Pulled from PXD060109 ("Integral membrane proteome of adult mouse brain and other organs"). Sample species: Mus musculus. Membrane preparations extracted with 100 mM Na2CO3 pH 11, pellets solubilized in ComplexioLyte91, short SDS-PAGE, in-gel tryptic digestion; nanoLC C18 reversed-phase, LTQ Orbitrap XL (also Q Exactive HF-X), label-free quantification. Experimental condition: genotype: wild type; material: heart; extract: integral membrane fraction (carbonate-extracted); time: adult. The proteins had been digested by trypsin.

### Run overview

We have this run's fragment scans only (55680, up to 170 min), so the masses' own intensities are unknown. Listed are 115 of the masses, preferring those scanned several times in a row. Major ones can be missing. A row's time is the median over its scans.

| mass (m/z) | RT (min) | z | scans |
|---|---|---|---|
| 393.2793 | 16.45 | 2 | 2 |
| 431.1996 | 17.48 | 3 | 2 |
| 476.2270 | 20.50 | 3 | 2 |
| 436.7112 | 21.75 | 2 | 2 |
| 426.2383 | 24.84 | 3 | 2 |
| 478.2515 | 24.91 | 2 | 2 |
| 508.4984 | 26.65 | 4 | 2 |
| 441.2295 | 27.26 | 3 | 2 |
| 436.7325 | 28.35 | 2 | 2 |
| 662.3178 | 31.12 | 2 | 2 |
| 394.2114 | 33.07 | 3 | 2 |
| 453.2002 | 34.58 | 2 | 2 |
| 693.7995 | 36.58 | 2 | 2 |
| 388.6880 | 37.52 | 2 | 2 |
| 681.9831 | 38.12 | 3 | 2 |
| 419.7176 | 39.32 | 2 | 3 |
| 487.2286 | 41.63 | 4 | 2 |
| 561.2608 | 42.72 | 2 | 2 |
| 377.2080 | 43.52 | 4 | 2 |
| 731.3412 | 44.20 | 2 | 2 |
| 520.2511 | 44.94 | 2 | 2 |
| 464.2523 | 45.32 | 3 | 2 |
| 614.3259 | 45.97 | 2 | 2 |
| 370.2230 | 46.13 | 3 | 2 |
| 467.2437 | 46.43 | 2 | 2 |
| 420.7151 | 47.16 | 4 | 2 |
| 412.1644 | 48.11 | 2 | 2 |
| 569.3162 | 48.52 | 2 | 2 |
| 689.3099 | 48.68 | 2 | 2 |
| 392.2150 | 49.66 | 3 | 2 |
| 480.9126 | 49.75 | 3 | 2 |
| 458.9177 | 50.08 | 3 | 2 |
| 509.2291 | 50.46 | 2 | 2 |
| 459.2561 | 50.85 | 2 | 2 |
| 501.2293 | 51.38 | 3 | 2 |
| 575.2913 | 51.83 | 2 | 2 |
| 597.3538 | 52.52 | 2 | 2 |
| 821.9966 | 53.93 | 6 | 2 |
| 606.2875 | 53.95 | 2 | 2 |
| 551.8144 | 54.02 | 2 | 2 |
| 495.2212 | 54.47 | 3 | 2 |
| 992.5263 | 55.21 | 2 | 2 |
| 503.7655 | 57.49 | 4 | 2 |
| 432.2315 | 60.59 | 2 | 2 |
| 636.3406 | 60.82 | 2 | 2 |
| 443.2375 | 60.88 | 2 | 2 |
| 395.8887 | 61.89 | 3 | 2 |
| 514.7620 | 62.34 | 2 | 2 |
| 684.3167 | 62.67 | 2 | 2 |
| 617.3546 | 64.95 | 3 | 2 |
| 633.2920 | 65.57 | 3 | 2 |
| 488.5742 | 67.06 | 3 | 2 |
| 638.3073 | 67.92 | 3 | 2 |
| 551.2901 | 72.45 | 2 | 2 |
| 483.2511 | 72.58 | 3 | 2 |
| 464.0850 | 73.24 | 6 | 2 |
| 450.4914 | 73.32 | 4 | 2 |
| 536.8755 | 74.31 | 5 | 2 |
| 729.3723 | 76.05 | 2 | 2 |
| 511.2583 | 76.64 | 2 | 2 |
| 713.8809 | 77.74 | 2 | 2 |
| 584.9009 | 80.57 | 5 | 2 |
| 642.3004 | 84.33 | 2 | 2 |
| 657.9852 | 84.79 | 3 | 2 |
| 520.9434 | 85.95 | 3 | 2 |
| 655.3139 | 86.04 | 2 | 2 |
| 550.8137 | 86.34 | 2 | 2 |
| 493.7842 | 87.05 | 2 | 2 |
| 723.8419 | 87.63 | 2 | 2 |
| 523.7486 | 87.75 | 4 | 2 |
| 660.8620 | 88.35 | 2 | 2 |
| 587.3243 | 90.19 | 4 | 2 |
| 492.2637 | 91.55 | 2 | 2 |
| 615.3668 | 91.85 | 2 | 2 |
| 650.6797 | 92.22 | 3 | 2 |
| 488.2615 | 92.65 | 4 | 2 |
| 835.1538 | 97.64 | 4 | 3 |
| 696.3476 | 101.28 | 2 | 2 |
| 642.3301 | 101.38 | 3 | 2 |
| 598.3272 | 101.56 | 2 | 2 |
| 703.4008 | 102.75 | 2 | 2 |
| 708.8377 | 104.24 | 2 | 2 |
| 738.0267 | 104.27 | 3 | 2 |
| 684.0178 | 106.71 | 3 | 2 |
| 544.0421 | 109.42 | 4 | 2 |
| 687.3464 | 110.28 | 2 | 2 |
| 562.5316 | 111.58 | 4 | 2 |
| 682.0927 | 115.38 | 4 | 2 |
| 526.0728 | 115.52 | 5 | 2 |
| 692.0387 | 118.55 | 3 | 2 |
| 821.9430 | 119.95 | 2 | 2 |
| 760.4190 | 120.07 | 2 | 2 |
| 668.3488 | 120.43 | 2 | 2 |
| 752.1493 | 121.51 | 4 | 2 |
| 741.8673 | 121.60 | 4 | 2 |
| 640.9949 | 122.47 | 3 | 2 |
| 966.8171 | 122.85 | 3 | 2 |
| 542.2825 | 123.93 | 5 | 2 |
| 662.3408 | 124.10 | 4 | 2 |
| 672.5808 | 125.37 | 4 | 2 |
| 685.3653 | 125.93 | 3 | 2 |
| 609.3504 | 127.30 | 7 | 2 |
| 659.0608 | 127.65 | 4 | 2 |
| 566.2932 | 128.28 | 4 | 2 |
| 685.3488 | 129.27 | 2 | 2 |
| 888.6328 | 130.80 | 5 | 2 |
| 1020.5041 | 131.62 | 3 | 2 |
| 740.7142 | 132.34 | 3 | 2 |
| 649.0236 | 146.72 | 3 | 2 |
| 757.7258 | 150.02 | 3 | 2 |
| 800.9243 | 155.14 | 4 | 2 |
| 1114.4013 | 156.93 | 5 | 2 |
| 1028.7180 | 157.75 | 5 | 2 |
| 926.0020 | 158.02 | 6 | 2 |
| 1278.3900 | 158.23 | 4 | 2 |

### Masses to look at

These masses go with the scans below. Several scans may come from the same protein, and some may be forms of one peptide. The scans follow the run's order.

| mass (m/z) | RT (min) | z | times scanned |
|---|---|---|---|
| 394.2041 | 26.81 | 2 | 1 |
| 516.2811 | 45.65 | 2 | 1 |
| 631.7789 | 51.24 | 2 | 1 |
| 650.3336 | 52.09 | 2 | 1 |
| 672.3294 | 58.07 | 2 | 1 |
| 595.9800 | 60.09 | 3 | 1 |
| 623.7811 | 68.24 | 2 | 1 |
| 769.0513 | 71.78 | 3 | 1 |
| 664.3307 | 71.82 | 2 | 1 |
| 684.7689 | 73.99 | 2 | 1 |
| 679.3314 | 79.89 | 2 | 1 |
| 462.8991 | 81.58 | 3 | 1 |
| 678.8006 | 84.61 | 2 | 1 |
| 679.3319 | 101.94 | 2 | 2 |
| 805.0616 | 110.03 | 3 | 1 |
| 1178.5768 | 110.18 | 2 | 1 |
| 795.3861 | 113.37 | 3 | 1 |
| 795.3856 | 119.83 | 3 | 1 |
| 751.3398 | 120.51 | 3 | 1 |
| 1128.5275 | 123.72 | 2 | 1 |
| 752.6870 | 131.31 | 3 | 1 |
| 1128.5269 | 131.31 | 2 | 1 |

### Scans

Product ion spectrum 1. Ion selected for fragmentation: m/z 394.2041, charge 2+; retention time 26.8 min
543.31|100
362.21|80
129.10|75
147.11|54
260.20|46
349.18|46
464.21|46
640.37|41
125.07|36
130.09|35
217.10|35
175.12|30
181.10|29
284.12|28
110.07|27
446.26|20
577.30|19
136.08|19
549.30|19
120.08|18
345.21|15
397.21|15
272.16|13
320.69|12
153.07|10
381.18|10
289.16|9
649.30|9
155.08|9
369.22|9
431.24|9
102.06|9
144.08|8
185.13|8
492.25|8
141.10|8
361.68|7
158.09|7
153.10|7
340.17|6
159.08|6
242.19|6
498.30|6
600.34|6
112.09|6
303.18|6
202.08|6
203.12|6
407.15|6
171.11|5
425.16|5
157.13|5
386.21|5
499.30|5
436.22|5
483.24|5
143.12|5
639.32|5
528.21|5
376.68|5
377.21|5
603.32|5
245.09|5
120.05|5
Ions assigned: 147.11 [y1], 260.20 [y2], 446.26 [y4], 543.31 [y5], 272.16 [y5++], 640.37 [y6], 320.69 [y6++], 245.09 [b2], 528.21 [b5], 129.10 [y1-H2O], 130.09 [y1-NH3], 242.19 [y2-H2O], 181.10 [b2-CH4SO], 464.21 [b5-CH4SO], 577.30 [b6-CH4SO], 120.05 [a1], 217.10 [a2], 362.21 [prec-CH4SO++], 284.12 [PGE internal], 381.18 [PPGE internal], 397.21 [PGEI internal], 102.06 [imm E]
Match: M(+15.99)PPGEIK
How sure: firm
From: NADH dehydrogenase [ubiquinone] iron-sulfur protein 2, mitochondrial (Ndufs2, Q91WD5)

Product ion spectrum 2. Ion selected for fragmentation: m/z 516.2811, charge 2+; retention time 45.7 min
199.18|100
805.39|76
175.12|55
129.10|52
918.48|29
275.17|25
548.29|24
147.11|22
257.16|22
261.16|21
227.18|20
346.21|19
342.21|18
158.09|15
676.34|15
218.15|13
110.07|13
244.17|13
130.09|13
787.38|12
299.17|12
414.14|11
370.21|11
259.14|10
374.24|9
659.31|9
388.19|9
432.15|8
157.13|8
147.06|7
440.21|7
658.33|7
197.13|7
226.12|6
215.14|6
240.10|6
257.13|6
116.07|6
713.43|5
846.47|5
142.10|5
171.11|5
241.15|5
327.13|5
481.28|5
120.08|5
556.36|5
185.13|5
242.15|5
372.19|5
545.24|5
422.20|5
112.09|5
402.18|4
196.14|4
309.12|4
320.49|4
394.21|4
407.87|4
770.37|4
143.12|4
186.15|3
Ions assigned: 147.11 [y1], 261.16 [y2], 374.24 [y3], 548.29 [y4], 676.34 [y5], 805.39 [y6], 918.48 [y7], 227.18 [b2], 658.33 [b5], 129.10 [y1-H2O], 130.09 [y1-NH3], 659.31 [y5-NH3], 787.38 [y6-H2O], 199.18 [a2], 402.18 [C(+71.04)LN internal], 414.14 [EQC(+71.04)-H2O internal], 432.15 [EQC(+71.04) internal]
Match: IIEQC(+71.04)LNK
How sure: good
From: NADH dehydrogenase [ubiquinone] iron-sulfur protein 2, mitochondrial (Ndufs2, Q91WD5)

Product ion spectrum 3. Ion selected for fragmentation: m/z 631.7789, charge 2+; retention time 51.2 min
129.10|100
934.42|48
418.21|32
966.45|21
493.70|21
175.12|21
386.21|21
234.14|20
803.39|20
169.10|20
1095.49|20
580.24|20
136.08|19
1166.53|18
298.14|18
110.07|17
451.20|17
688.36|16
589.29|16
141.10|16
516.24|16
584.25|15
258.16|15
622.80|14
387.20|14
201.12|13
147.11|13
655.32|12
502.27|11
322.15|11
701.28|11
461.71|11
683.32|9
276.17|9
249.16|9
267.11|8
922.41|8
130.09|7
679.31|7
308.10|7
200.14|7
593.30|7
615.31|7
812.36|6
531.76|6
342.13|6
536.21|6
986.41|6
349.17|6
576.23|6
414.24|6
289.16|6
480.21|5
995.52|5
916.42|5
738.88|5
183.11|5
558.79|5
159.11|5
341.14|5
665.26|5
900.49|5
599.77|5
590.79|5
Ions assigned: 175.12 [y1], 322.15 [y2], 451.20 [y3], 580.24 [y4], 679.31 [y5], 418.21 [y6++], 986.41 [y7], 493.70 [y7++], 584.25 [b4], 683.32 [b5], 812.36 [b6], 258.16 [y2-CH4SO], 387.20 [y3-CH4SO], 516.24 [y4-CH4SO], 615.31 [y5-CH4SO], 386.21 [y6-CH4SO++], 922.41 [y7-CH4SO], 461.71 [y7-CH4SO++], 536.21 [b8-NH3++], 249.16 [a2], 655.32 [a5], 136.08 [imm Y]
Match: YLC(+47.98)RVEEM(+15.99)R
How sure: good
From: NADH dehydrogenase [ubiquinone] iron-sulfur protein 2, mitochondrial (Ndufs2, Q91WD5)

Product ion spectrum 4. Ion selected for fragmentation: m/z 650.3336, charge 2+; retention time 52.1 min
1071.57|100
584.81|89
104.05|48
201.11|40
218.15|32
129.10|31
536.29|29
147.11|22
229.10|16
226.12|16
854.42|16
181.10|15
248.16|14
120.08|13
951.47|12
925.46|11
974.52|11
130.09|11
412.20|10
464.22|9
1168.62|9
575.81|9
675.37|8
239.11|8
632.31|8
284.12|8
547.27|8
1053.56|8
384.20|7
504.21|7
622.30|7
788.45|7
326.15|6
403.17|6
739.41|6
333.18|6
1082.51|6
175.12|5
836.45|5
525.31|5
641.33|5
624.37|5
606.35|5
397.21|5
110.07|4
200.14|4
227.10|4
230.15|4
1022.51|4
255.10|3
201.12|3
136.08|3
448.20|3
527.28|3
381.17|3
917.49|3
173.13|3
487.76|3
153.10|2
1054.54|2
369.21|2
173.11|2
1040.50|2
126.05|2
Ions assigned: 147.11 [y1], 218.15 [y2], 333.18 [y3], 448.20 [y4], 547.27 [y5], 675.37 [y6], 788.45 [y7], 917.49 [y8], 974.52 [y9], 487.76 [y9++], 1071.57 [y10], 536.29 [y10++], 1168.62 [y11], 584.81 [y11++], 229.10 [b2], 326.15 [b3], 1082.51 [b10], 129.10 [y1-H2O], 130.09 [y1-NH3], 200.14 [y2-H2O], 201.12 [y2-NH3], 1053.56 [y10-H2O], 1054.54 [y10-NH3], 527.28 [y10-H2O++], 575.81 [y11-H2O++], 201.11 [a2], 641.33 [prec-H2O++], 284.12 [PGE internal], 381.17 [PPGE internal], 397.21 [PGEI internal], 624.37 [PGEIKV internal], 104.05 [imm M]
Match: MPPGEIKVDDAK
How sure: firm
From: NADH dehydrogenase [ubiquinone] iron-sulfur protein 2, mitochondrial (Ndufs2, Q91WD5)

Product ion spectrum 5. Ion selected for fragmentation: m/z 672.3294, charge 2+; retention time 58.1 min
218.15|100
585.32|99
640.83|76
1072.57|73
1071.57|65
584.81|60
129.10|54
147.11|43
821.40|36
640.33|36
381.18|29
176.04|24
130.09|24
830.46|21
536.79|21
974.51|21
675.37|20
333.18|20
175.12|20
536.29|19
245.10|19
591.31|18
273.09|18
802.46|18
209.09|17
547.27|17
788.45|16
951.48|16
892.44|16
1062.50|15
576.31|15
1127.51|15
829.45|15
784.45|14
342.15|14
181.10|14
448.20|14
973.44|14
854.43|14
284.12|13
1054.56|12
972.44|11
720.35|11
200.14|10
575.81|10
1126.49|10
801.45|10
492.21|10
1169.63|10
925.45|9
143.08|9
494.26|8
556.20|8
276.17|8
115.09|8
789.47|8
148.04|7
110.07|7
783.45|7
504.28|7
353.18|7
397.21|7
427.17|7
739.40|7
Against scan 4, this peptide measures about 43.99 Da heavier. Recurring here: scan 4's y4, y5, y6, y7, y9, y10, y10++ and y11++. Shifted by that mass: that scan's b2 to 273.09.
Ions assigned: 147.11 [y1], 218.15 [y2], 333.18 [y3], 448.20 [y4], 547.27 [y5], 675.37 [y6], 788.45 [y7], 974.51 [y9], 1071.57 [y10], 536.29 [y10++], 584.81 [y11++], 176.04 [b1], 273.09 [b2], 427.17 [b4], 556.20 [b5], 129.10 [y1-H2O], 130.09 [y1-NH3], 200.14 [y2-H2O], 575.81 [y11-H2O++], 209.09 [b2-CH4SO], 492.21 [b5-CH4SO], 1062.50 [b10-CH4SO], 148.04 [a1], 245.10 [a2], 342.15 [a3], 640.33 [prec-CH4SO++], 284.12 [PGE internal], 381.18 [PPGE internal], 397.21 [PGEI internal], 494.26 [PPGEI internal], 536.79 [y10++ isotope], 1072.57 [y10 isotope]
Match: (+27.99)-M(+15.99)PPGEIKVDDAK
How sure: good
From: NADH dehydrogenase [ubiquinone] iron-sulfur protein 2, mitochondrial (Ndufs2, Q91WD5)

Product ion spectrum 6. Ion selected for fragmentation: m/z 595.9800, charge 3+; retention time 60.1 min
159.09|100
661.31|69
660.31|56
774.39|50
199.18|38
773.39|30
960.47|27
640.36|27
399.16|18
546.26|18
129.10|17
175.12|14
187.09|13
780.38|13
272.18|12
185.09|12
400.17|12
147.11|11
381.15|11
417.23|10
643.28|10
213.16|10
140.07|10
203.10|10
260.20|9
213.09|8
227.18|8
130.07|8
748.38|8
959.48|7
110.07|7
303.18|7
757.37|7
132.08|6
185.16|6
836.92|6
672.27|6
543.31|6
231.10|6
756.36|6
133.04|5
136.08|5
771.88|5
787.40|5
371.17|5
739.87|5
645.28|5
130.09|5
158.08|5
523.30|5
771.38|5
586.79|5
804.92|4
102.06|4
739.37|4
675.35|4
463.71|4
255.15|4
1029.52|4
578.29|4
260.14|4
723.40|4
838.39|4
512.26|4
Relative to scan 1, this peptide measures about 998.52 Da heavier. Shared peaks include that scan's y1, y2, y5 and y6.
Ions assigned: 147.11 [y1], 260.20 [y2], 543.31 [y5], 640.36 [y6], 787.40 [y7], 1029.52 [y9], 780.38 [y13++], 836.92 [y14++], 227.18 [b2], 129.10 [y1-H2O], 130.09 [y1-NH3], 748.38 [y13-CH4SO++], 771.38 [y13-H2O++], 804.92 [y14-CH4SO++], 739.37 [b6-H2O], 199.18 [a2], 102.06 [imm E], 133.04 [imm C(cam)], 771.88 [y13-H2O++ isotope]
Match: IIEQC(+57.02)LNKM(+15.99)PPGEIK
How sure: firm
From: NADH dehydrogenase [ubiquinone] iron-sulfur protein 2, mitochondrial (Ndufs2, Q91WD5)

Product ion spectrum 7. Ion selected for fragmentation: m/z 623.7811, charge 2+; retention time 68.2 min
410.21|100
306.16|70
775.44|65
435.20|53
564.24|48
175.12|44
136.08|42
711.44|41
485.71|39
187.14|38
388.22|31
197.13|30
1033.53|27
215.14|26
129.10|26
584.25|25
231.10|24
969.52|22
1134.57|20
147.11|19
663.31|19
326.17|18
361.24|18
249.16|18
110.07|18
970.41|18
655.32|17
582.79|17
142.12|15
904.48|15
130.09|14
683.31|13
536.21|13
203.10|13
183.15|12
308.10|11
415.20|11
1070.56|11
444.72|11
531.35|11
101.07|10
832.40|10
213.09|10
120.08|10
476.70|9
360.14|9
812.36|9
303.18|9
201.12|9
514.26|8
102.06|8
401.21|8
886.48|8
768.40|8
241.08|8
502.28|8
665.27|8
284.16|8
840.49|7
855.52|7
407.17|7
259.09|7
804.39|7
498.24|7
Compared with scan 3, this peptide measures about 16.00 Da lighter. The peaks in common include that scan's b4, b5, b6 and y1. Shifted by that mass, divided by the ion's charge: scan 3's y2 to 306.16, y3 to 435.20, y4 to 564.24, y5 to 663.31, y6++ to 410.21.
Ions assigned: 175.12 [y1], 306.16 [y2], 435.20 [y3], 564.24 [y4], 663.31 [y5], 410.21 [y6++], 970.41 [y7], 485.71 [y7++], 584.25 [b4], 683.31 [b5], 812.36 [b6], 401.21 [y6-H2O++], 476.70 [y7-H2O++], 249.16 [a2], 655.32 [a5], 231.10 [EE-CO internal], 241.08 [EE-H2O internal], 259.09 [EE internal], 308.10 [C(+47.98)R internal], 407.17 [C(+47.98)RV internal], 514.26 [RVEE internal], 536.21 [C(+47.98)RVE internal], 102.06 [imm E], 136.08 [imm Y]
Match: YLC(+47.98)RVEEMR
How sure: good
From: NADH dehydrogenase [ubiquinone] iron-sulfur protein 2, mitochondrial (Ndufs2, Q91WD5)

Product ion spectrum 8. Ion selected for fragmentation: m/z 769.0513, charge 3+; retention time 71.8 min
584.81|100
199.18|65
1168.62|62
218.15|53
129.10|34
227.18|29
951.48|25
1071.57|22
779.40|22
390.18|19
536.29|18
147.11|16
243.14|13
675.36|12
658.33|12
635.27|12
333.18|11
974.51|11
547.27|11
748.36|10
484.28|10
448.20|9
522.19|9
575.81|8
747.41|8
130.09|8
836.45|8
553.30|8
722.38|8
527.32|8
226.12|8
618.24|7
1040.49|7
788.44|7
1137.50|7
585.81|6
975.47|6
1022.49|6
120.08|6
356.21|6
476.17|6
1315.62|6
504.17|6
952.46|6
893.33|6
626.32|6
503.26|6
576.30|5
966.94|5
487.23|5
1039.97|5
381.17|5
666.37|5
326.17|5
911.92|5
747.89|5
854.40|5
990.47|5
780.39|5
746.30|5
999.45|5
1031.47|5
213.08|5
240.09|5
Against scan 5, the neutral mass is about 961.49 Da heavier. Shared peaks include that scan's y3, y4, y5, y6, y9, y10, y10++ and y11++.
Ions assigned: 147.11 [y1], 218.15 [y2], 333.18 [y3], 448.20 [y4], 547.27 [y5], 675.36 [y6], 974.51 [y9], 1071.57 [y10], 536.29 [y10++], 1168.62 [y11], 584.81 [y11++], 658.33 [y12++], 722.38 [y13++], 779.40 [y14++], 975.47 [y17++], 227.18 [b2], 356.21 [b3], 484.28 [b4], 635.27 [b5], 748.36 [b6], 129.10 [y1-H2O], 130.09 [y1-NH3], 575.81 [y11-H2O++], 576.30 [y11-NH3++], 1031.47 [y18-NH3++], 618.24 [b5-NH3], 487.23 [b8-NH3++], 199.18 [a2], 390.18 [NKM(+15.99) internal], 522.19 [IEQC(+47.98) internal]
Match: IIEQC(+47.98)LNKM(+15.99)PPGEIKVDDAK
How sure: good
From: NADH dehydrogenase [ubiquinone] iron-sulfur protein 2, mitochondrial (Ndufs2, Q91WD5)

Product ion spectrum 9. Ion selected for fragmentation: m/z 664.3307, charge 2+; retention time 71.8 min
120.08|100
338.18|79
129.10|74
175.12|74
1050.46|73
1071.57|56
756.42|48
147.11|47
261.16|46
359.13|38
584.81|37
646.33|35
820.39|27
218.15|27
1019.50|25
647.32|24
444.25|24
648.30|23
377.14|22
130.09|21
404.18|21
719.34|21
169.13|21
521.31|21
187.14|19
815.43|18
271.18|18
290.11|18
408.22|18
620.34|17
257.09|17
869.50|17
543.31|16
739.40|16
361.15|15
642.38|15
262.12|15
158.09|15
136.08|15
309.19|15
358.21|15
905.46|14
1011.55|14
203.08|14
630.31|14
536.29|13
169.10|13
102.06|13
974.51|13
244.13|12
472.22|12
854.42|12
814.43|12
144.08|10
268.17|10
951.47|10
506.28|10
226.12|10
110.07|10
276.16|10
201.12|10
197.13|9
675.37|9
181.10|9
Relative to scan 5, the neutral mass is about 16.00 Da lighter. Shared peaks include that scan's y1, y2, y6, y9, y10, y10++ and y11++. Shifted by that mass: that scan's b2 to 257.09.
Ions assigned: 147.11 [y1], 218.15 [y2], 675.37 [y6], 338.18 [y6++], 974.51 [y9], 1071.57 [y10], 536.29 [y10++], 584.81 [y11++], 257.09 [b2], 129.10 [y1-H2O], 130.09 [y1-NH3], 201.12 [y2-NH3], 102.06 [imm E]
Match: (+27.99)-MPPGEIKVDDAK
How sure: fair
From: NADH dehydrogenase [ubiquinone] iron-sulfur protein 2, mitochondrial (Ndufs2, Q91WD5), if the peptide is right

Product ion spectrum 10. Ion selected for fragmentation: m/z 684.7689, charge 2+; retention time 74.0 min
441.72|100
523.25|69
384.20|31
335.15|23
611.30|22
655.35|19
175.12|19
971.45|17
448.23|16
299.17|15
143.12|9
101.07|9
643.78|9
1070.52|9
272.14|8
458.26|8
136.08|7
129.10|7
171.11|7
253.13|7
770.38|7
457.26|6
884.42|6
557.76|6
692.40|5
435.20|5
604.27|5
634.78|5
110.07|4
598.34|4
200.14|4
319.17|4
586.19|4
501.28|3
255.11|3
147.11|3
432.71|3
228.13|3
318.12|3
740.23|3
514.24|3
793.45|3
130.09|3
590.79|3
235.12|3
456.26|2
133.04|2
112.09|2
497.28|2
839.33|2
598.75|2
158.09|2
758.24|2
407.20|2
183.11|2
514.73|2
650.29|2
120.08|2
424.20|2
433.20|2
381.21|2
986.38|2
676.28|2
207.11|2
Ions assigned: 175.12 [y1], 335.15 [y2], 448.23 [y3], 611.30 [y4], 384.20 [y5++], 441.72 [y6++], 523.25 [y7++], 598.75 [y8++], 758.24 [b6], 158.09 [y1-NH3], 318.12 [y2-NH3], 432.71 [y6-H2O++], 433.20 [y6-NH3++], 514.24 [y7-H2O++], 514.73 [y7-NH3++], 740.23 [b6-H2O], 272.14 [DR internal], 435.20 [YDR internal], 586.19 [C(+47.98)YDR internal], 112.09 [imm R-NH3], 133.04 [imm C(cam)], 136.08 [imm Y]
Match: GDC(+47.98)YDRYLC(+57.02)R
How sure: good
From: NADH dehydrogenase [ubiquinone] iron-sulfur protein 2, mitochondrial (Ndufs2, Q91WD5)

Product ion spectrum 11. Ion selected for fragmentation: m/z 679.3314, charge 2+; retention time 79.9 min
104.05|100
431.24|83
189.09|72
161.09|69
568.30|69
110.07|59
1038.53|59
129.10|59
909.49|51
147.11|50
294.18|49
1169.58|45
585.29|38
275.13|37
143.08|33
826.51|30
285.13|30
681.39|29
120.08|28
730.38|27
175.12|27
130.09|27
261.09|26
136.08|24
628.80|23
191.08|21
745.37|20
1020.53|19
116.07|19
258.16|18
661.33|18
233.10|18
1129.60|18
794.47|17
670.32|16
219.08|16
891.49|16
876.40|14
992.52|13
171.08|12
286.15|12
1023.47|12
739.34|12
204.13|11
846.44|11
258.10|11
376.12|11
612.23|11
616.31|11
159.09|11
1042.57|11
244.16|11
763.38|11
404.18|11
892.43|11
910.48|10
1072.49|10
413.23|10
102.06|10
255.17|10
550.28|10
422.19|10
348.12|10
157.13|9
Ions assigned: 147.11 [y1], 294.18 [y2], 431.24 [y3], 568.30 [y4], 681.39 [y5], 794.47 [y6], 909.49 [y7], 1038.53 [y8], 1169.58 [y9], 585.29 [y9++], 628.80 [y10++], 189.09 [b2], 129.10 [y1-H2O], 130.09 [y1-NH3], 413.23 [y3-H2O], 1020.53 [y8-H2O], 171.08 [b2-H2O], 161.09 [a2], 670.32 [prec-H2O++], 191.08 [SM-CO internal], 219.08 [SM internal], 233.10 [ME-CO internal], 261.09 [ME internal], 275.13 [HH internal], 285.13 [HF internal], 348.12 [SME internal], 376.12 [MES(+27.99) internal], 422.19 [HHF internal], 102.06 [imm E], 104.05 [imm M], 110.07 [imm H], 120.08 [imm F]
Match: TSMES(+27.99)LIHHFK
How sure: good
From: NADH dehydrogenase [ubiquinone] iron-sulfur protein 2, mitochondrial (Ndufs2, Q91WD5)

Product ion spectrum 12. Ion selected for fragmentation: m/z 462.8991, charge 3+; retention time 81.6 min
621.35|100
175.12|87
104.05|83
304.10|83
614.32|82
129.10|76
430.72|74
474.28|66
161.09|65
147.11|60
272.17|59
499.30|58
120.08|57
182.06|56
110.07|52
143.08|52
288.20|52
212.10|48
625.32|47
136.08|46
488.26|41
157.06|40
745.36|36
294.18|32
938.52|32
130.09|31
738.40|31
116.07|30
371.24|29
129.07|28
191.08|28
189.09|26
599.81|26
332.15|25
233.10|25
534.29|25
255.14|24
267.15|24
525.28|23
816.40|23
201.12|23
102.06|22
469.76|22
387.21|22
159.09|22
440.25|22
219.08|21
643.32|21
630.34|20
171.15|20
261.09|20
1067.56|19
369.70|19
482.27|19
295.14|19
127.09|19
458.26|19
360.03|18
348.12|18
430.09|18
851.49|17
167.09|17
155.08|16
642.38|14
Against scan 11, the neutral mass is about 29.03 Da heavier. The peaks in common include scan 11's b2, y1 and y2. Shifted by that mass, divided by the ion's charge: that scan's y7 to 938.52, y8 to 1067.56, y9++ to 599.81, y10++ to 643.32.
Ions assigned: 147.11 [y1], 294.18 [y2], 488.26 [y3], 625.32 [y4], 738.40 [y5], 851.49 [y6], 938.52 [y7], 469.76 [y7++], 1067.56 [y8], 534.29 [y8++], 599.81 [y9++], 643.32 [y10++], 189.09 [b2], 129.10 [y1-H2O], 130.09 [y1-NH3], 525.28 [y8-H2O++], 161.09 [a2], 348.12 [SME internal], 102.06 [imm E], 104.05 [imm M], 110.07 [imm H], 120.08 [imm F]
Match: TSMESLIHH(+57.02)FK
How sure: good
From: NADH dehydrogenase [ubiquinone] iron-sulfur protein 2, mitochondrial (Ndufs2, Q91WD5)

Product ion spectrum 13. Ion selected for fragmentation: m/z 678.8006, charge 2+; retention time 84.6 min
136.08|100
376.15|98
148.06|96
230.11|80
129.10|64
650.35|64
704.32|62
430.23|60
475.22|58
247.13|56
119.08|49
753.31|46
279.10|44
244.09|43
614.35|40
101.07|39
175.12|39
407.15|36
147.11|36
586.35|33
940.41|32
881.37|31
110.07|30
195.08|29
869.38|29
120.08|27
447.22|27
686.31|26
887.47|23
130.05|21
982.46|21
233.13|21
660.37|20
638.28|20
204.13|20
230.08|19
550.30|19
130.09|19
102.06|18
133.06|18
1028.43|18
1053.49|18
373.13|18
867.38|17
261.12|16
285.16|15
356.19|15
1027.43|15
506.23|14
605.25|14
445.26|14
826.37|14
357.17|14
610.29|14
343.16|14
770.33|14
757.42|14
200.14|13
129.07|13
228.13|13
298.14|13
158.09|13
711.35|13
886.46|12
Ions assigned: 148.06 [y1], 247.13 [y2], 230.11 [b2], 605.25 [b5], 704.32 [b6], 867.38 [b7], 130.05 [y1-H2O], 357.17 [y3-H2O], 686.31 [b6-H2O], 343.16 [DQV internal], 376.15 [PYD internal], 407.15 [YDQ internal], 475.22 [PYDV internal], 506.23 [VYDQ internal], 638.28 [PYDVY internal], 753.31 [PYDVYD internal], 101.07 [imm Q], 102.06 [imm E], 136.08 [imm Y]
Match: TQPYDVYDQVE
How sure: firm
From: NADH dehydrogenase [ubiquinone] iron-sulfur protein 2, mitochondrial (Ndufs2, Q91WD5)

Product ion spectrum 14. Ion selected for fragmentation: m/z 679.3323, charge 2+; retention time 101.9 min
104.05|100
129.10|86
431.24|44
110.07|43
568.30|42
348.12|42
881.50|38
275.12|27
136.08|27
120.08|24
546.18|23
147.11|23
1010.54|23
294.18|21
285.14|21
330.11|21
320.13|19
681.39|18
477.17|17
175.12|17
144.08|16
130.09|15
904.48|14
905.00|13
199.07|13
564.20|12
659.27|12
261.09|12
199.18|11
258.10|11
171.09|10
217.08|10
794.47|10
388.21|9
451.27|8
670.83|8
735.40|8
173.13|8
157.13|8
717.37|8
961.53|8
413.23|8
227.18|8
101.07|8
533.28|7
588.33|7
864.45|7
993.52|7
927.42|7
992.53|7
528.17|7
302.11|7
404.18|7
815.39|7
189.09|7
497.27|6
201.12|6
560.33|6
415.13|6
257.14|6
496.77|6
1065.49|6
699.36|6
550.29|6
The same precursor as scan 11, but 22 min later. A modification may sit on another residue here, which would move the fragments between the two sites. Recurring here: scan 11's y1, y2, y3, y4, y5 and y6.
Ions assigned: 147.11 [y1], 294.18 [y2], 431.24 [y3], 568.30 [y4], 681.39 [y5], 794.47 [y6], 881.50 [y7], 1010.54 [y8], 217.08 [b2], 348.12 [b3], 477.17 [b4], 564.20 [b5], 927.42 [b8], 129.10 [y1-H2O], 130.09 [y1-NH3], 413.23 [y3-H2O], 550.29 [y4-H2O], 992.53 [y8-H2O], 993.52 [y8-NH3], 496.77 [y8-H2O++], 199.07 [b2-H2O], 330.11 [b3-H2O], 546.18 [b5-H2O], 659.27 [b6-H2O], 189.09 [a2], 320.13 [a3], 173.13 [SL-CO internal], 199.18 [LI-CO internal], 201.12 [SL internal], 227.18 [LI internal], 257.14 [HF-CO internal], 261.09 [ME internal], 275.12 [HH internal], 285.14 [HF internal], 388.21 [IHH internal], 451.27 [SLIH internal], 104.05 [imm M], 110.07 [imm H], 120.08 [imm F], 497.27 [y8-H2O++ isotope]
Match: (+27.99)-TSMESLIHHFK
How sure: good
From: NADH dehydrogenase [ubiquinone] iron-sulfur protein 2, mitochondrial (Ndufs2, Q91WD5)

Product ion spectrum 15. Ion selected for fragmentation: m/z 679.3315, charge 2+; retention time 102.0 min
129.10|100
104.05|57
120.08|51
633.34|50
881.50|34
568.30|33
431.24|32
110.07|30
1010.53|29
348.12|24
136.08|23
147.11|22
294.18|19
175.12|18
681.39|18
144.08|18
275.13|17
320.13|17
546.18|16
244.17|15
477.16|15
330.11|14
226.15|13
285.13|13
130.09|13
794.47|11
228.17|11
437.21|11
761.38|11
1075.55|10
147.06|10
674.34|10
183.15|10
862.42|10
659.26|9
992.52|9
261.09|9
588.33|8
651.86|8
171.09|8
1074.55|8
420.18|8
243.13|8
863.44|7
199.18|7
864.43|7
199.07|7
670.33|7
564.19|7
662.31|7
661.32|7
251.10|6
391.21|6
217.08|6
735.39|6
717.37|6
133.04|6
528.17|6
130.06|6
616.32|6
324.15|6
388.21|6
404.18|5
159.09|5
Same precursor as scan 11, but 22 min later. A modification may sit on another residue here, which would move the fragments between the two sites. Shared peaks include that scan's y1, y2, y3, y4, y5 and y6.
Ions assigned: 147.11 [y1], 294.18 [y2], 431.24 [y3], 568.30 [y4], 681.39 [y5], 794.47 [y6], 881.50 [y7], 1010.53 [y8], 217.08 [b2], 348.12 [b3], 477.16 [b4], 564.19 [b5], 129.10 [y1-H2O], 130.09 [y1-NH3], 992.52 [y8-H2O], 199.07 [b2-H2O], 330.11 [b3-H2O], 546.18 [b5-H2O], 659.26 [b6-H2O], 320.13 [a3], 670.33 [prec-H2O++], 261.09 [ME internal], 275.13 [HH internal], 285.13 [HF internal], 388.21 [IHH internal], 104.05 [imm M], 110.07 [imm H], 120.08 [imm F]
Match: (+27.99)-TSMESLIHHFK
How sure: good
From: NADH dehydrogenase [ubiquinone] iron-sulfur protein 2, mitochondrial (Ndufs2, Q91WD5)

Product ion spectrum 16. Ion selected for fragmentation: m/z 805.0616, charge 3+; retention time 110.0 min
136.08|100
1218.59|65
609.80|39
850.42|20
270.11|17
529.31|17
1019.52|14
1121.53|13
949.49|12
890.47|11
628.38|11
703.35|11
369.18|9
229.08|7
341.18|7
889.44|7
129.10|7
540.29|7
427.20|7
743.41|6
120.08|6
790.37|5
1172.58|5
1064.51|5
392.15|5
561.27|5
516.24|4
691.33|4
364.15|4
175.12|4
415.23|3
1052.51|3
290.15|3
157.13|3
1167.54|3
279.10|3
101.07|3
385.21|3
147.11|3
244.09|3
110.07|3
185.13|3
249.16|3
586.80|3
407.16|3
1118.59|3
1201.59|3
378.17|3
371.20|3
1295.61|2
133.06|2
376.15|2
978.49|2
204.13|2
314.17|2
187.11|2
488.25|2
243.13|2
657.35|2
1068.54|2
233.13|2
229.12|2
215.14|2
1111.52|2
Ions assigned: 175.12 [y1], 529.31 [y5], 628.38 [y6], 743.41 [y7], 890.47 [y8], 1019.52 [y9], 1118.59 [y10], 790.37 [b6], 889.44 [b7], 1052.51 [b8], 1167.54 [b9], 1295.61 [b10], 415.23 [y4-NH3], 341.18 [b3-NH3], 1111.52 [b19-NH3++], 392.15 [EFD internal], 407.16 [YDQ internal], 101.07 [imm Q], 120.08 [imm F], 136.08 [imm Y]
Match: KTQPYD(+57.02)VYDQVEFDVPIGSR
How sure: tentative
Lower-ranked matches: K(+57.02)TQPYDVYDQVEFDVPIGSR - speculative
From: NADH dehydrogenase [ubiquinone] iron-sulfur protein 2, mitochondrial (Ndufs2, Q91WD5), if the peptide is right

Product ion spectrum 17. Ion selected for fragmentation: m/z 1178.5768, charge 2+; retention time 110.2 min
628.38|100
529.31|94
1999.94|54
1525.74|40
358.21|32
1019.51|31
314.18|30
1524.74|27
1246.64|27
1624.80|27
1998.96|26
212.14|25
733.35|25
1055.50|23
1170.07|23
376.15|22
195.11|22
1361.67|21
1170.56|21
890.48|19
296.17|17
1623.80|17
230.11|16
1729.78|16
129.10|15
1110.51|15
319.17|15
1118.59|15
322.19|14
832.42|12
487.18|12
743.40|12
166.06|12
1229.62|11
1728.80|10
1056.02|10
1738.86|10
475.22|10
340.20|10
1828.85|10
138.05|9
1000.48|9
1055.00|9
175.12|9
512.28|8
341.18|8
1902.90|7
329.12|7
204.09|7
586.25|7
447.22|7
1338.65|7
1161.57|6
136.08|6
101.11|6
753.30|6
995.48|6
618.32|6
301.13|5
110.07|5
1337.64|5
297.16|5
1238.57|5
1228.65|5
Ions assigned: 175.12 [y1], 319.17 [y3], 529.31 [y5], 628.38 [y6], 743.40 [y7], 890.48 [y8], 1019.51 [y9], 1118.59 [y10], 1246.64 [y11], 1361.67 [y12], 1524.74 [y13], 1623.80 [y14], 1738.86 [y15], 1998.96 [y17], 358.21 [b3], 618.32 [b5], 733.35 [b6], 832.42 [b7], 995.48 [b8], 1110.51 [b9], 1238.57 [b10], 1337.64 [b11], 1728.80 [b14], 512.28 [y5-NH3], 1228.65 [y11-H2O], 1229.62 [y11-NH3], 1055.00 [y18-H2O++], 1055.50 [y18-NH3++], 212.14 [b2-H2O], 340.20 [b3-H2O], 341.18 [b3-NH3], 101.11 [a1], 1170.07 [prec-NH3++], 230.11 [TQ internal], 376.15 [PYD internal], 475.22 [PYDV internal], 753.30 [PYDVYD internal], 136.08 [imm Y], 1338.65 [b11 isotope], 1525.74 [y13 isotope], 1624.80 [y14 isotope]
Match: KTQPYDVYDQVEFDVPIGSR
How sure: firm
From: NADH dehydrogenase [ubiquinone] iron-sulfur protein 2, mitochondrial (Ndufs2, Q91WD5)

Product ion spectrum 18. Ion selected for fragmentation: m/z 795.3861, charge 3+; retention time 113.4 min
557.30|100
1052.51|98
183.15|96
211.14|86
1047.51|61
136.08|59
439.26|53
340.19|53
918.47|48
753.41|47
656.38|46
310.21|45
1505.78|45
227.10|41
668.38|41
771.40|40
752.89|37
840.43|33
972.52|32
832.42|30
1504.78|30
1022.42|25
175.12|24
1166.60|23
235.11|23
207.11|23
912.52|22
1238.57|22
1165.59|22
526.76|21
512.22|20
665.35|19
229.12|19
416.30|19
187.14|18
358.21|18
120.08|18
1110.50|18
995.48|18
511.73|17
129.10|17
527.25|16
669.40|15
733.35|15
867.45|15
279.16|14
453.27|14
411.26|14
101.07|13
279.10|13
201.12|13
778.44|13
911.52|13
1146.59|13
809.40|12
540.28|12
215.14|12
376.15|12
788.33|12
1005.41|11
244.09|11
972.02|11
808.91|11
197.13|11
Against scan 17, this peptide measures about 28.00 Da heavier. The peaks in common include that scan's b3, b6, b7, b8, b9, b10 and y1. Shifted by that mass: scan 17's y5 to 557.30, y6 to 656.38, y7 to 771.40, y8 to 918.47, y9 to 1047.51.
Ions assigned: 175.12 [y1], 557.30 [y5], 279.16 [y5++], 656.38 [y6], 771.40 [y7], 918.47 [y8], 1047.51 [y9], 1146.59 [y10], 358.21 [b3], 733.35 [b6], 832.42 [b7], 995.48 [b8], 1110.50 [b9], 1238.57 [b10], 540.28 [y5-NH3], 310.21 [VPI internal], 376.15 [PYD internal], 101.07 [imm Q], 120.08 [imm F], 136.08 [imm Y]
Match: KTQPYDVYDQVEFDVPIGS(+27.99)R
How sure: good
From: NADH dehydrogenase [ubiquinone] iron-sulfur protein 2, mitochondrial (Ndufs2, Q91WD5)

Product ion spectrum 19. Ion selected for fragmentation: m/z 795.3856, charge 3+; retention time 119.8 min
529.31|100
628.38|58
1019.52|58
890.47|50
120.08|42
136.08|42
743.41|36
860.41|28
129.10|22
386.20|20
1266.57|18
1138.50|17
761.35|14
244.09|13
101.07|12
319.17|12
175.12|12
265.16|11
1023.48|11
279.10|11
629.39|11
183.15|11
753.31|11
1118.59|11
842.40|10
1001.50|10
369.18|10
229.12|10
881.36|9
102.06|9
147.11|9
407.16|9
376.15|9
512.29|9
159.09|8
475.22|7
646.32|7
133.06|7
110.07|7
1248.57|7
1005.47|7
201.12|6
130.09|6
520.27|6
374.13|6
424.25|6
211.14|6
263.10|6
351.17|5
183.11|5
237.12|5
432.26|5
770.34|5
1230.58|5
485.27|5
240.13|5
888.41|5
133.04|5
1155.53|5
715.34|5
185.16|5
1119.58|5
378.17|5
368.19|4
Compared with scan 17, this peptide measures about 28.00 Da heavier. Recurring here: scan 17's y1, y3, y5, y6, y7, y8, y9 and y10. Shifted by that mass: scan 17's b3 to 386.20, b5 to 646.32, b6 to 761.35, b7 to 860.41, b8 to 1023.48.
Ions assigned: 175.12 [y1], 319.17 [y3], 432.26 [y4], 529.31 [y5], 265.16 [y5++], 628.38 [y6], 743.41 [y7], 890.47 [y8], 1019.52 [y9], 1118.59 [y10], 386.20 [b3], 646.32 [b5], 761.35 [b6], 860.41 [b7], 1023.48 [b8], 1138.50 [b9], 1266.57 [b10], 512.29 [y5-NH3], 1001.50 [y9-H2O], 240.13 [b2-H2O], 368.19 [b3-H2O], 369.18 [b3-NH3], 842.40 [b7-H2O], 1005.47 [b8-H2O], 1248.57 [b10-H2O], 183.15 [PI-CO internal], 201.12 [VE-CO internal], 211.14 [PI internal], 229.12 [VE internal], 244.09 [DQ internal], 263.10 [FD internal], 279.10 [YD internal], 376.15 [PYD internal], 378.17 [YDV internal], 407.16 [YDQ internal], 475.22 [PYDV internal], 753.31 [PYDVYD internal], 101.07 [imm Q], 102.06 [imm E], 120.08 [imm F], 136.08 [imm Y]
Match: KT(+27.99)QPYDVYDQVEFDVPIGSR
How sure: fair
Lower-ranked matches: (+27.99)-KTQPYDVYDQVEFDVPIGSR - speculative
From: NADH dehydrogenase [ubiquinone] iron-sulfur protein 2, mitochondrial (Ndufs2, Q91WD5)

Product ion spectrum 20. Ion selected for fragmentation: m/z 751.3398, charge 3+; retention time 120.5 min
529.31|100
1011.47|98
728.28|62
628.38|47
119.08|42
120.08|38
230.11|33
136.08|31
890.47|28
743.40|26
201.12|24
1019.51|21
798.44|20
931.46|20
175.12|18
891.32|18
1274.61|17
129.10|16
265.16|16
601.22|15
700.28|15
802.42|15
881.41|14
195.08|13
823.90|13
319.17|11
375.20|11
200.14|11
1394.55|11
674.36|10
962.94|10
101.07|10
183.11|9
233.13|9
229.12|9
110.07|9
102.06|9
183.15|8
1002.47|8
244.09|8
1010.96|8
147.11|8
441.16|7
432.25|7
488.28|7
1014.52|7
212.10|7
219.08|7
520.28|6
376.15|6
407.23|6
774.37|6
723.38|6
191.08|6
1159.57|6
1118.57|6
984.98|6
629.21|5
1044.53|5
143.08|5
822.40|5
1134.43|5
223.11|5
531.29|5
Against scan 17, this peptide measures about 104.14 Da lighter. Shared peaks include that scan's y1, y3, y5, y6, y7, y8, y9 and y10. Moved by the same mass: that scan's b6 to 629.21 (b5 here), b7 to 728.28 (b6 here), b10 to 1134.43 (b9 here).
Ions assigned: 175.12 [y1], 319.17 [y3], 432.25 [y4], 529.31 [y5], 265.16 [y5++], 628.38 [y6], 743.40 [y7], 890.47 [y8], 1019.51 [y9], 1118.57 [y10], 230.11 [b2], 629.21 [b5], 728.28 [b6], 1134.43 [b9], 212.10 [b2-H2O], 601.22 [a5], 700.28 [a6], 201.12 [VE-CO internal], 229.12 [VE internal], 244.09 [DQ internal], 101.07 [imm Q], 102.06 [imm E], 120.08 [imm F], 136.08 [imm Y]
Match: TQPYDVYDQVEFDVPIGSR, carrying an aluminium ion in place of three protons (+23.958 Da) at an undetermined site
How sure: good
From: NADH dehydrogenase [ubiquinone] iron-sulfur protein 2, mitochondrial (Ndufs2, Q91WD5)

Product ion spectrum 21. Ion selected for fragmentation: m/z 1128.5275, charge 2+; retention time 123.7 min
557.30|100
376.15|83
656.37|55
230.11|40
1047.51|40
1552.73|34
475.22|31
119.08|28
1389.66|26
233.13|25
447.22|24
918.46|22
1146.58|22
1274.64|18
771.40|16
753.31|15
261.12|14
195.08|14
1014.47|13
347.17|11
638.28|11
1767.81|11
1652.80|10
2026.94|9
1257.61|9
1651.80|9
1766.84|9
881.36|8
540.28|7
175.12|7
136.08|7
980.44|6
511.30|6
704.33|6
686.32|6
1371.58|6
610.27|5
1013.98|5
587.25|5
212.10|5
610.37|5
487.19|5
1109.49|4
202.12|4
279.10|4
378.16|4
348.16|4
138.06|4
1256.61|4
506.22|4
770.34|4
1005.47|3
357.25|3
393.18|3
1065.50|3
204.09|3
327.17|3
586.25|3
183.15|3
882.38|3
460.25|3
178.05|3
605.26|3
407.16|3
Relative to scan 18, this peptide measures about 128.10 Da lighter. Shared peaks include scan 18's y1, y5, y6, y7, y8, y9 and y10. Shifted by that mass: that scan's b3 to 230.11 (b2 here), b6 to 605.26 (b5 here), b7 to 704.33 (b6 here).
Ions assigned: 175.12 [y1], 347.17 [y3], 460.25 [y4], 557.30 [y5], 656.37 [y6], 771.40 [y7], 918.46 [y8], 1047.51 [y9], 1146.58 [y10], 1274.64 [y11], 1389.66 [y12], 1552.73 [y13], 1651.80 [y14], 1766.84 [y15], 2026.94 [y17], 1013.98 [y17++], 230.11 [b2], 327.17 [b3], 605.26 [b5], 704.33 [b6], 540.28 [y5-NH3], 1257.61 [y11-NH3], 212.10 [b2-H2O], 587.25 [b5-H2O], 686.32 [b6-H2O], 202.12 [a2], 233.13 [PY-CO internal], 261.12 [PY internal], 279.10 [YD internal], 376.15 [PYD internal], 378.16 [YDV internal], 407.16 [YDQ internal], 475.22 [PYDV internal], 506.22 [VYDQ internal], 638.28 [PYDVY internal], 753.31 [PYDVYD internal], 136.08 [imm Y], 1652.80 [y14 isotope]
Match: TQPYDVYDQVEFDVPIGS(+27.99)R
How sure: good
From: NADH dehydrogenase [ubiquinone] iron-sulfur protein 2, mitochondrial (Ndufs2, Q91WD5)

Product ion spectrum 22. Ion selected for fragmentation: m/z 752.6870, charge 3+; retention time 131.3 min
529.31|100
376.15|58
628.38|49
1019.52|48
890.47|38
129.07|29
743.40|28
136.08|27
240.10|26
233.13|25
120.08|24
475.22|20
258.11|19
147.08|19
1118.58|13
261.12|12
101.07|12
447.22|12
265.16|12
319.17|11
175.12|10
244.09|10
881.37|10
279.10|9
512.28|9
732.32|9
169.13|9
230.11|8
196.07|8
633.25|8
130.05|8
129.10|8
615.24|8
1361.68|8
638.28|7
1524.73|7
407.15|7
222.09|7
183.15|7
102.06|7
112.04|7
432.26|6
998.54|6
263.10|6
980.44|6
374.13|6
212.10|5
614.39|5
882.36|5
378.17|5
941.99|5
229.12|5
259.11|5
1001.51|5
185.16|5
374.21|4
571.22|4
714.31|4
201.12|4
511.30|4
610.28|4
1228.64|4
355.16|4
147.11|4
Compared with scan 20, this peptide measures about 4.04 Da heavier. Recurring here: that scan's y4, y5, y5++, y6, y7, y8, y9 and y10. Shifted by that mass: that scan's b5 to 633.25, b6 to 732.32.
Ions assigned: 175.12 [y1], 319.17 [y3], 432.26 [y4], 529.31 [y5], 265.16 [y5++], 628.38 [y6], 743.40 [y7], 890.47 [y8], 1019.52 [y9], 1118.58 [y10], 1361.68 [y12], 1524.73 [y13], 130.05 [b1], 258.11 [b2], 355.16 [b3], 633.25 [b5], 732.32 [b6], 511.30 [y5-H2O], 512.28 [y5-NH3], 1001.51 [y9-H2O], 1228.64 [y11-H2O], 240.10 [b2-H2O], 615.24 [b5-H2O], 714.31 [b6-H2O], 102.06 [a1], 230.11 [a2], 201.12 [VE-CO internal], 229.12 [VE internal], 233.13 [PY-CO internal], 244.09 [DQ internal], 261.12 [PY internal], 263.10 [FD internal], 279.10 [YD internal], 376.15 [PYD internal], 378.17 [YDV internal], 407.15 [YDQ internal], 475.22 [PYDV internal], 638.28 [PYDVY internal], 101.07 [imm Q], 120.08 [imm F], 136.08 [imm Y]
Match: (+27.99)-TQPYDVYDQVEFDVPIGSR
How sure: fair
Lower-ranked matches: T(+27.99)QPYDVYDQVEFDVPIGSR - speculative
From: NADH dehydrogenase [ubiquinone] iron-sulfur protein 2, mitochondrial (Ndufs2, Q91WD5)

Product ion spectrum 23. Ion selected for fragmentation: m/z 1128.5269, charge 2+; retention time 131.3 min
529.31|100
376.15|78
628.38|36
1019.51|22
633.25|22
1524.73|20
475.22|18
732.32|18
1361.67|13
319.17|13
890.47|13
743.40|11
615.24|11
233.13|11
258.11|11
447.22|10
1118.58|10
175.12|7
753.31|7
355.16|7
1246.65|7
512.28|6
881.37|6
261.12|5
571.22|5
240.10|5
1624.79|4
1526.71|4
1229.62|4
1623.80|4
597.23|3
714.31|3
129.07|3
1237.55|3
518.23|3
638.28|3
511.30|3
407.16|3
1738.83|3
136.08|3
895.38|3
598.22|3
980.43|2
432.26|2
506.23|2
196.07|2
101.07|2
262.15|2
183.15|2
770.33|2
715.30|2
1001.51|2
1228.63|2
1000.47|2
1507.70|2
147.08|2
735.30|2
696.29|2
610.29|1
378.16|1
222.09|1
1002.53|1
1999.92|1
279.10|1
Compared with scan 20, the neutral mass is about 4.04 Da heavier. The peaks in common include scan 20's y3, y4, y5, y6, y7, y8, y9 and y10. Shifted by that mass: that scan's b5 to 633.25, b6 to 732.32.
Ions assigned: 175.12 [y1], 262.15 [y2], 319.17 [y3], 432.26 [y4], 529.31 [y5], 628.38 [y6], 743.40 [y7], 890.47 [y8], 1019.51 [y9], 1118.58 [y10], 1246.65 [y11], 1361.67 [y12], 1524.73 [y13], 1623.80 [y14], 1738.83 [y15], 258.11 [b2], 355.16 [b3], 518.23 [b4], 633.25 [b5], 732.32 [b6], 895.38 [b7], 511.30 [y5-H2O], 512.28 [y5-NH3], 1001.51 [y9-H2O], 1228.63 [y11-H2O], 1229.62 [y11-NH3], 1507.70 [y13-NH3], 240.10 [b2-H2O], 615.24 [b5-H2O], 714.31 [b6-H2O], 233.13 [PY-CO internal], 261.12 [PY internal], 279.10 [YD internal], 376.15 [PYD internal], 378.16 [YDV internal], 407.16 [YDQ internal], 475.22 [PYDV internal], 506.23 [VYDQ internal], 753.31 [PYDVYD internal], 101.07 [imm Q], 136.08 [imm Y], 1624.79 [y14 isotope]
Match: (+27.99)-TQPYDVYDQVEFDVPIGSR
How sure: fair
Lower-ranked matches: T(+27.99)QPYDVYDQVEFDVPIGSR - speculative
From: NADH dehydrogenase [ubiquinone] iron-sulfur protein 2, mitochondrial (Ndufs2, Q91WD5)

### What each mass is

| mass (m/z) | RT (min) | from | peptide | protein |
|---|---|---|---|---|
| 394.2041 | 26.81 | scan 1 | M(+15.99)PPGEIK | Ndufs2 |
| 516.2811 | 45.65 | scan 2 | IIEQC(+71.04)LNK | Ndufs2 |
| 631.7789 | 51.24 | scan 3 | YLC(+47.98)RVEEM(+15.99)R | Ndufs2 |
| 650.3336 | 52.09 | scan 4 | MPPGEIKVDDAK | Ndufs2 |
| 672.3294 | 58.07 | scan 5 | (+27.99)-M(+15.99)PPGEIKVDDAK | Ndufs2 |
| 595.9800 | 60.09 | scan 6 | IIEQC(+57.02)LNKM(+15.99)PPGEIK | Ndufs2 |
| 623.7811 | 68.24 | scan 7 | YLC(+47.98)RVEEMR | Ndufs2 |
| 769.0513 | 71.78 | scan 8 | IIEQC(+47.98)LNKM(+15.99)PPGEIKVDDAK | Ndufs2 |
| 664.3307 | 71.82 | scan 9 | (+27.99)-MPPGEIKVDDAK (uncertain) | Ndufs2, if the peptide is right |
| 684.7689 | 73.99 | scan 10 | GDC(+47.98)YDRYLC(+57.02)R | Ndufs2 |
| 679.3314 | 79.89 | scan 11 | TSMES(+27.99)LIHHFK | Ndufs2 |
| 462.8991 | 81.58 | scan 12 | TSMESLIHH(+57.02)FK | Ndufs2 |
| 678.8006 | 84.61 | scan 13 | TQPYDVYDQVE | Ndufs2 |
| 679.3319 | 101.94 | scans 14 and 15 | (+27.99)-TSMESLIHHFK | Ndufs2 |
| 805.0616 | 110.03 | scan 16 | KTQPYD(+57.02)VYDQVEFDVPIGSR (only a guess) | Ndufs2, if the peptide is right |
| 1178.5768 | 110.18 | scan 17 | KTQPYDVYDQVEFDVPIGSR | Ndufs2 |
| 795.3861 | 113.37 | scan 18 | KTQPYDVYDQVEFDVPIGS(+27.99)R | Ndufs2 |
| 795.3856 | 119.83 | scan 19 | KT(+27.99)QPYDVYDQVEFDVPIGSR (site uncertain) | Ndufs2 |
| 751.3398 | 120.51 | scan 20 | TQPYDVYDQVEFDVPIGSR + an aluminium ion in place of three protons (+23.958 Da) (site open) | Ndufs2 |
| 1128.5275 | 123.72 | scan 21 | TQPYDVYDQVEFDVPIGS(+27.99)R | Ndufs2 |
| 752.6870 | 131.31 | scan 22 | (+27.99)-TQPYDVYDQVEFDVPIGSR (site uncertain) | Ndufs2 |
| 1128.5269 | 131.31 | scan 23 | (+27.99)-TQPYDVYDQVEFDVPIGSR (site uncertain) | Ndufs2 |

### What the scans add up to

- Scans 1, 2, 3, 4, 5, 6, 7, 8, 10, 11, 12, 13, 14, 15, 17, 18, 19, 20, 21, 22 and 23: 11 peptides of NADH dehydrogenase [ubiquinone] iron-sulfur protein 2, mitochondrial (Ndufs2, Q91WD5). These scans cover residues 304-338, 343-362 and 373-383 of its 463 residues. Scans 9 and 16 may belong here too.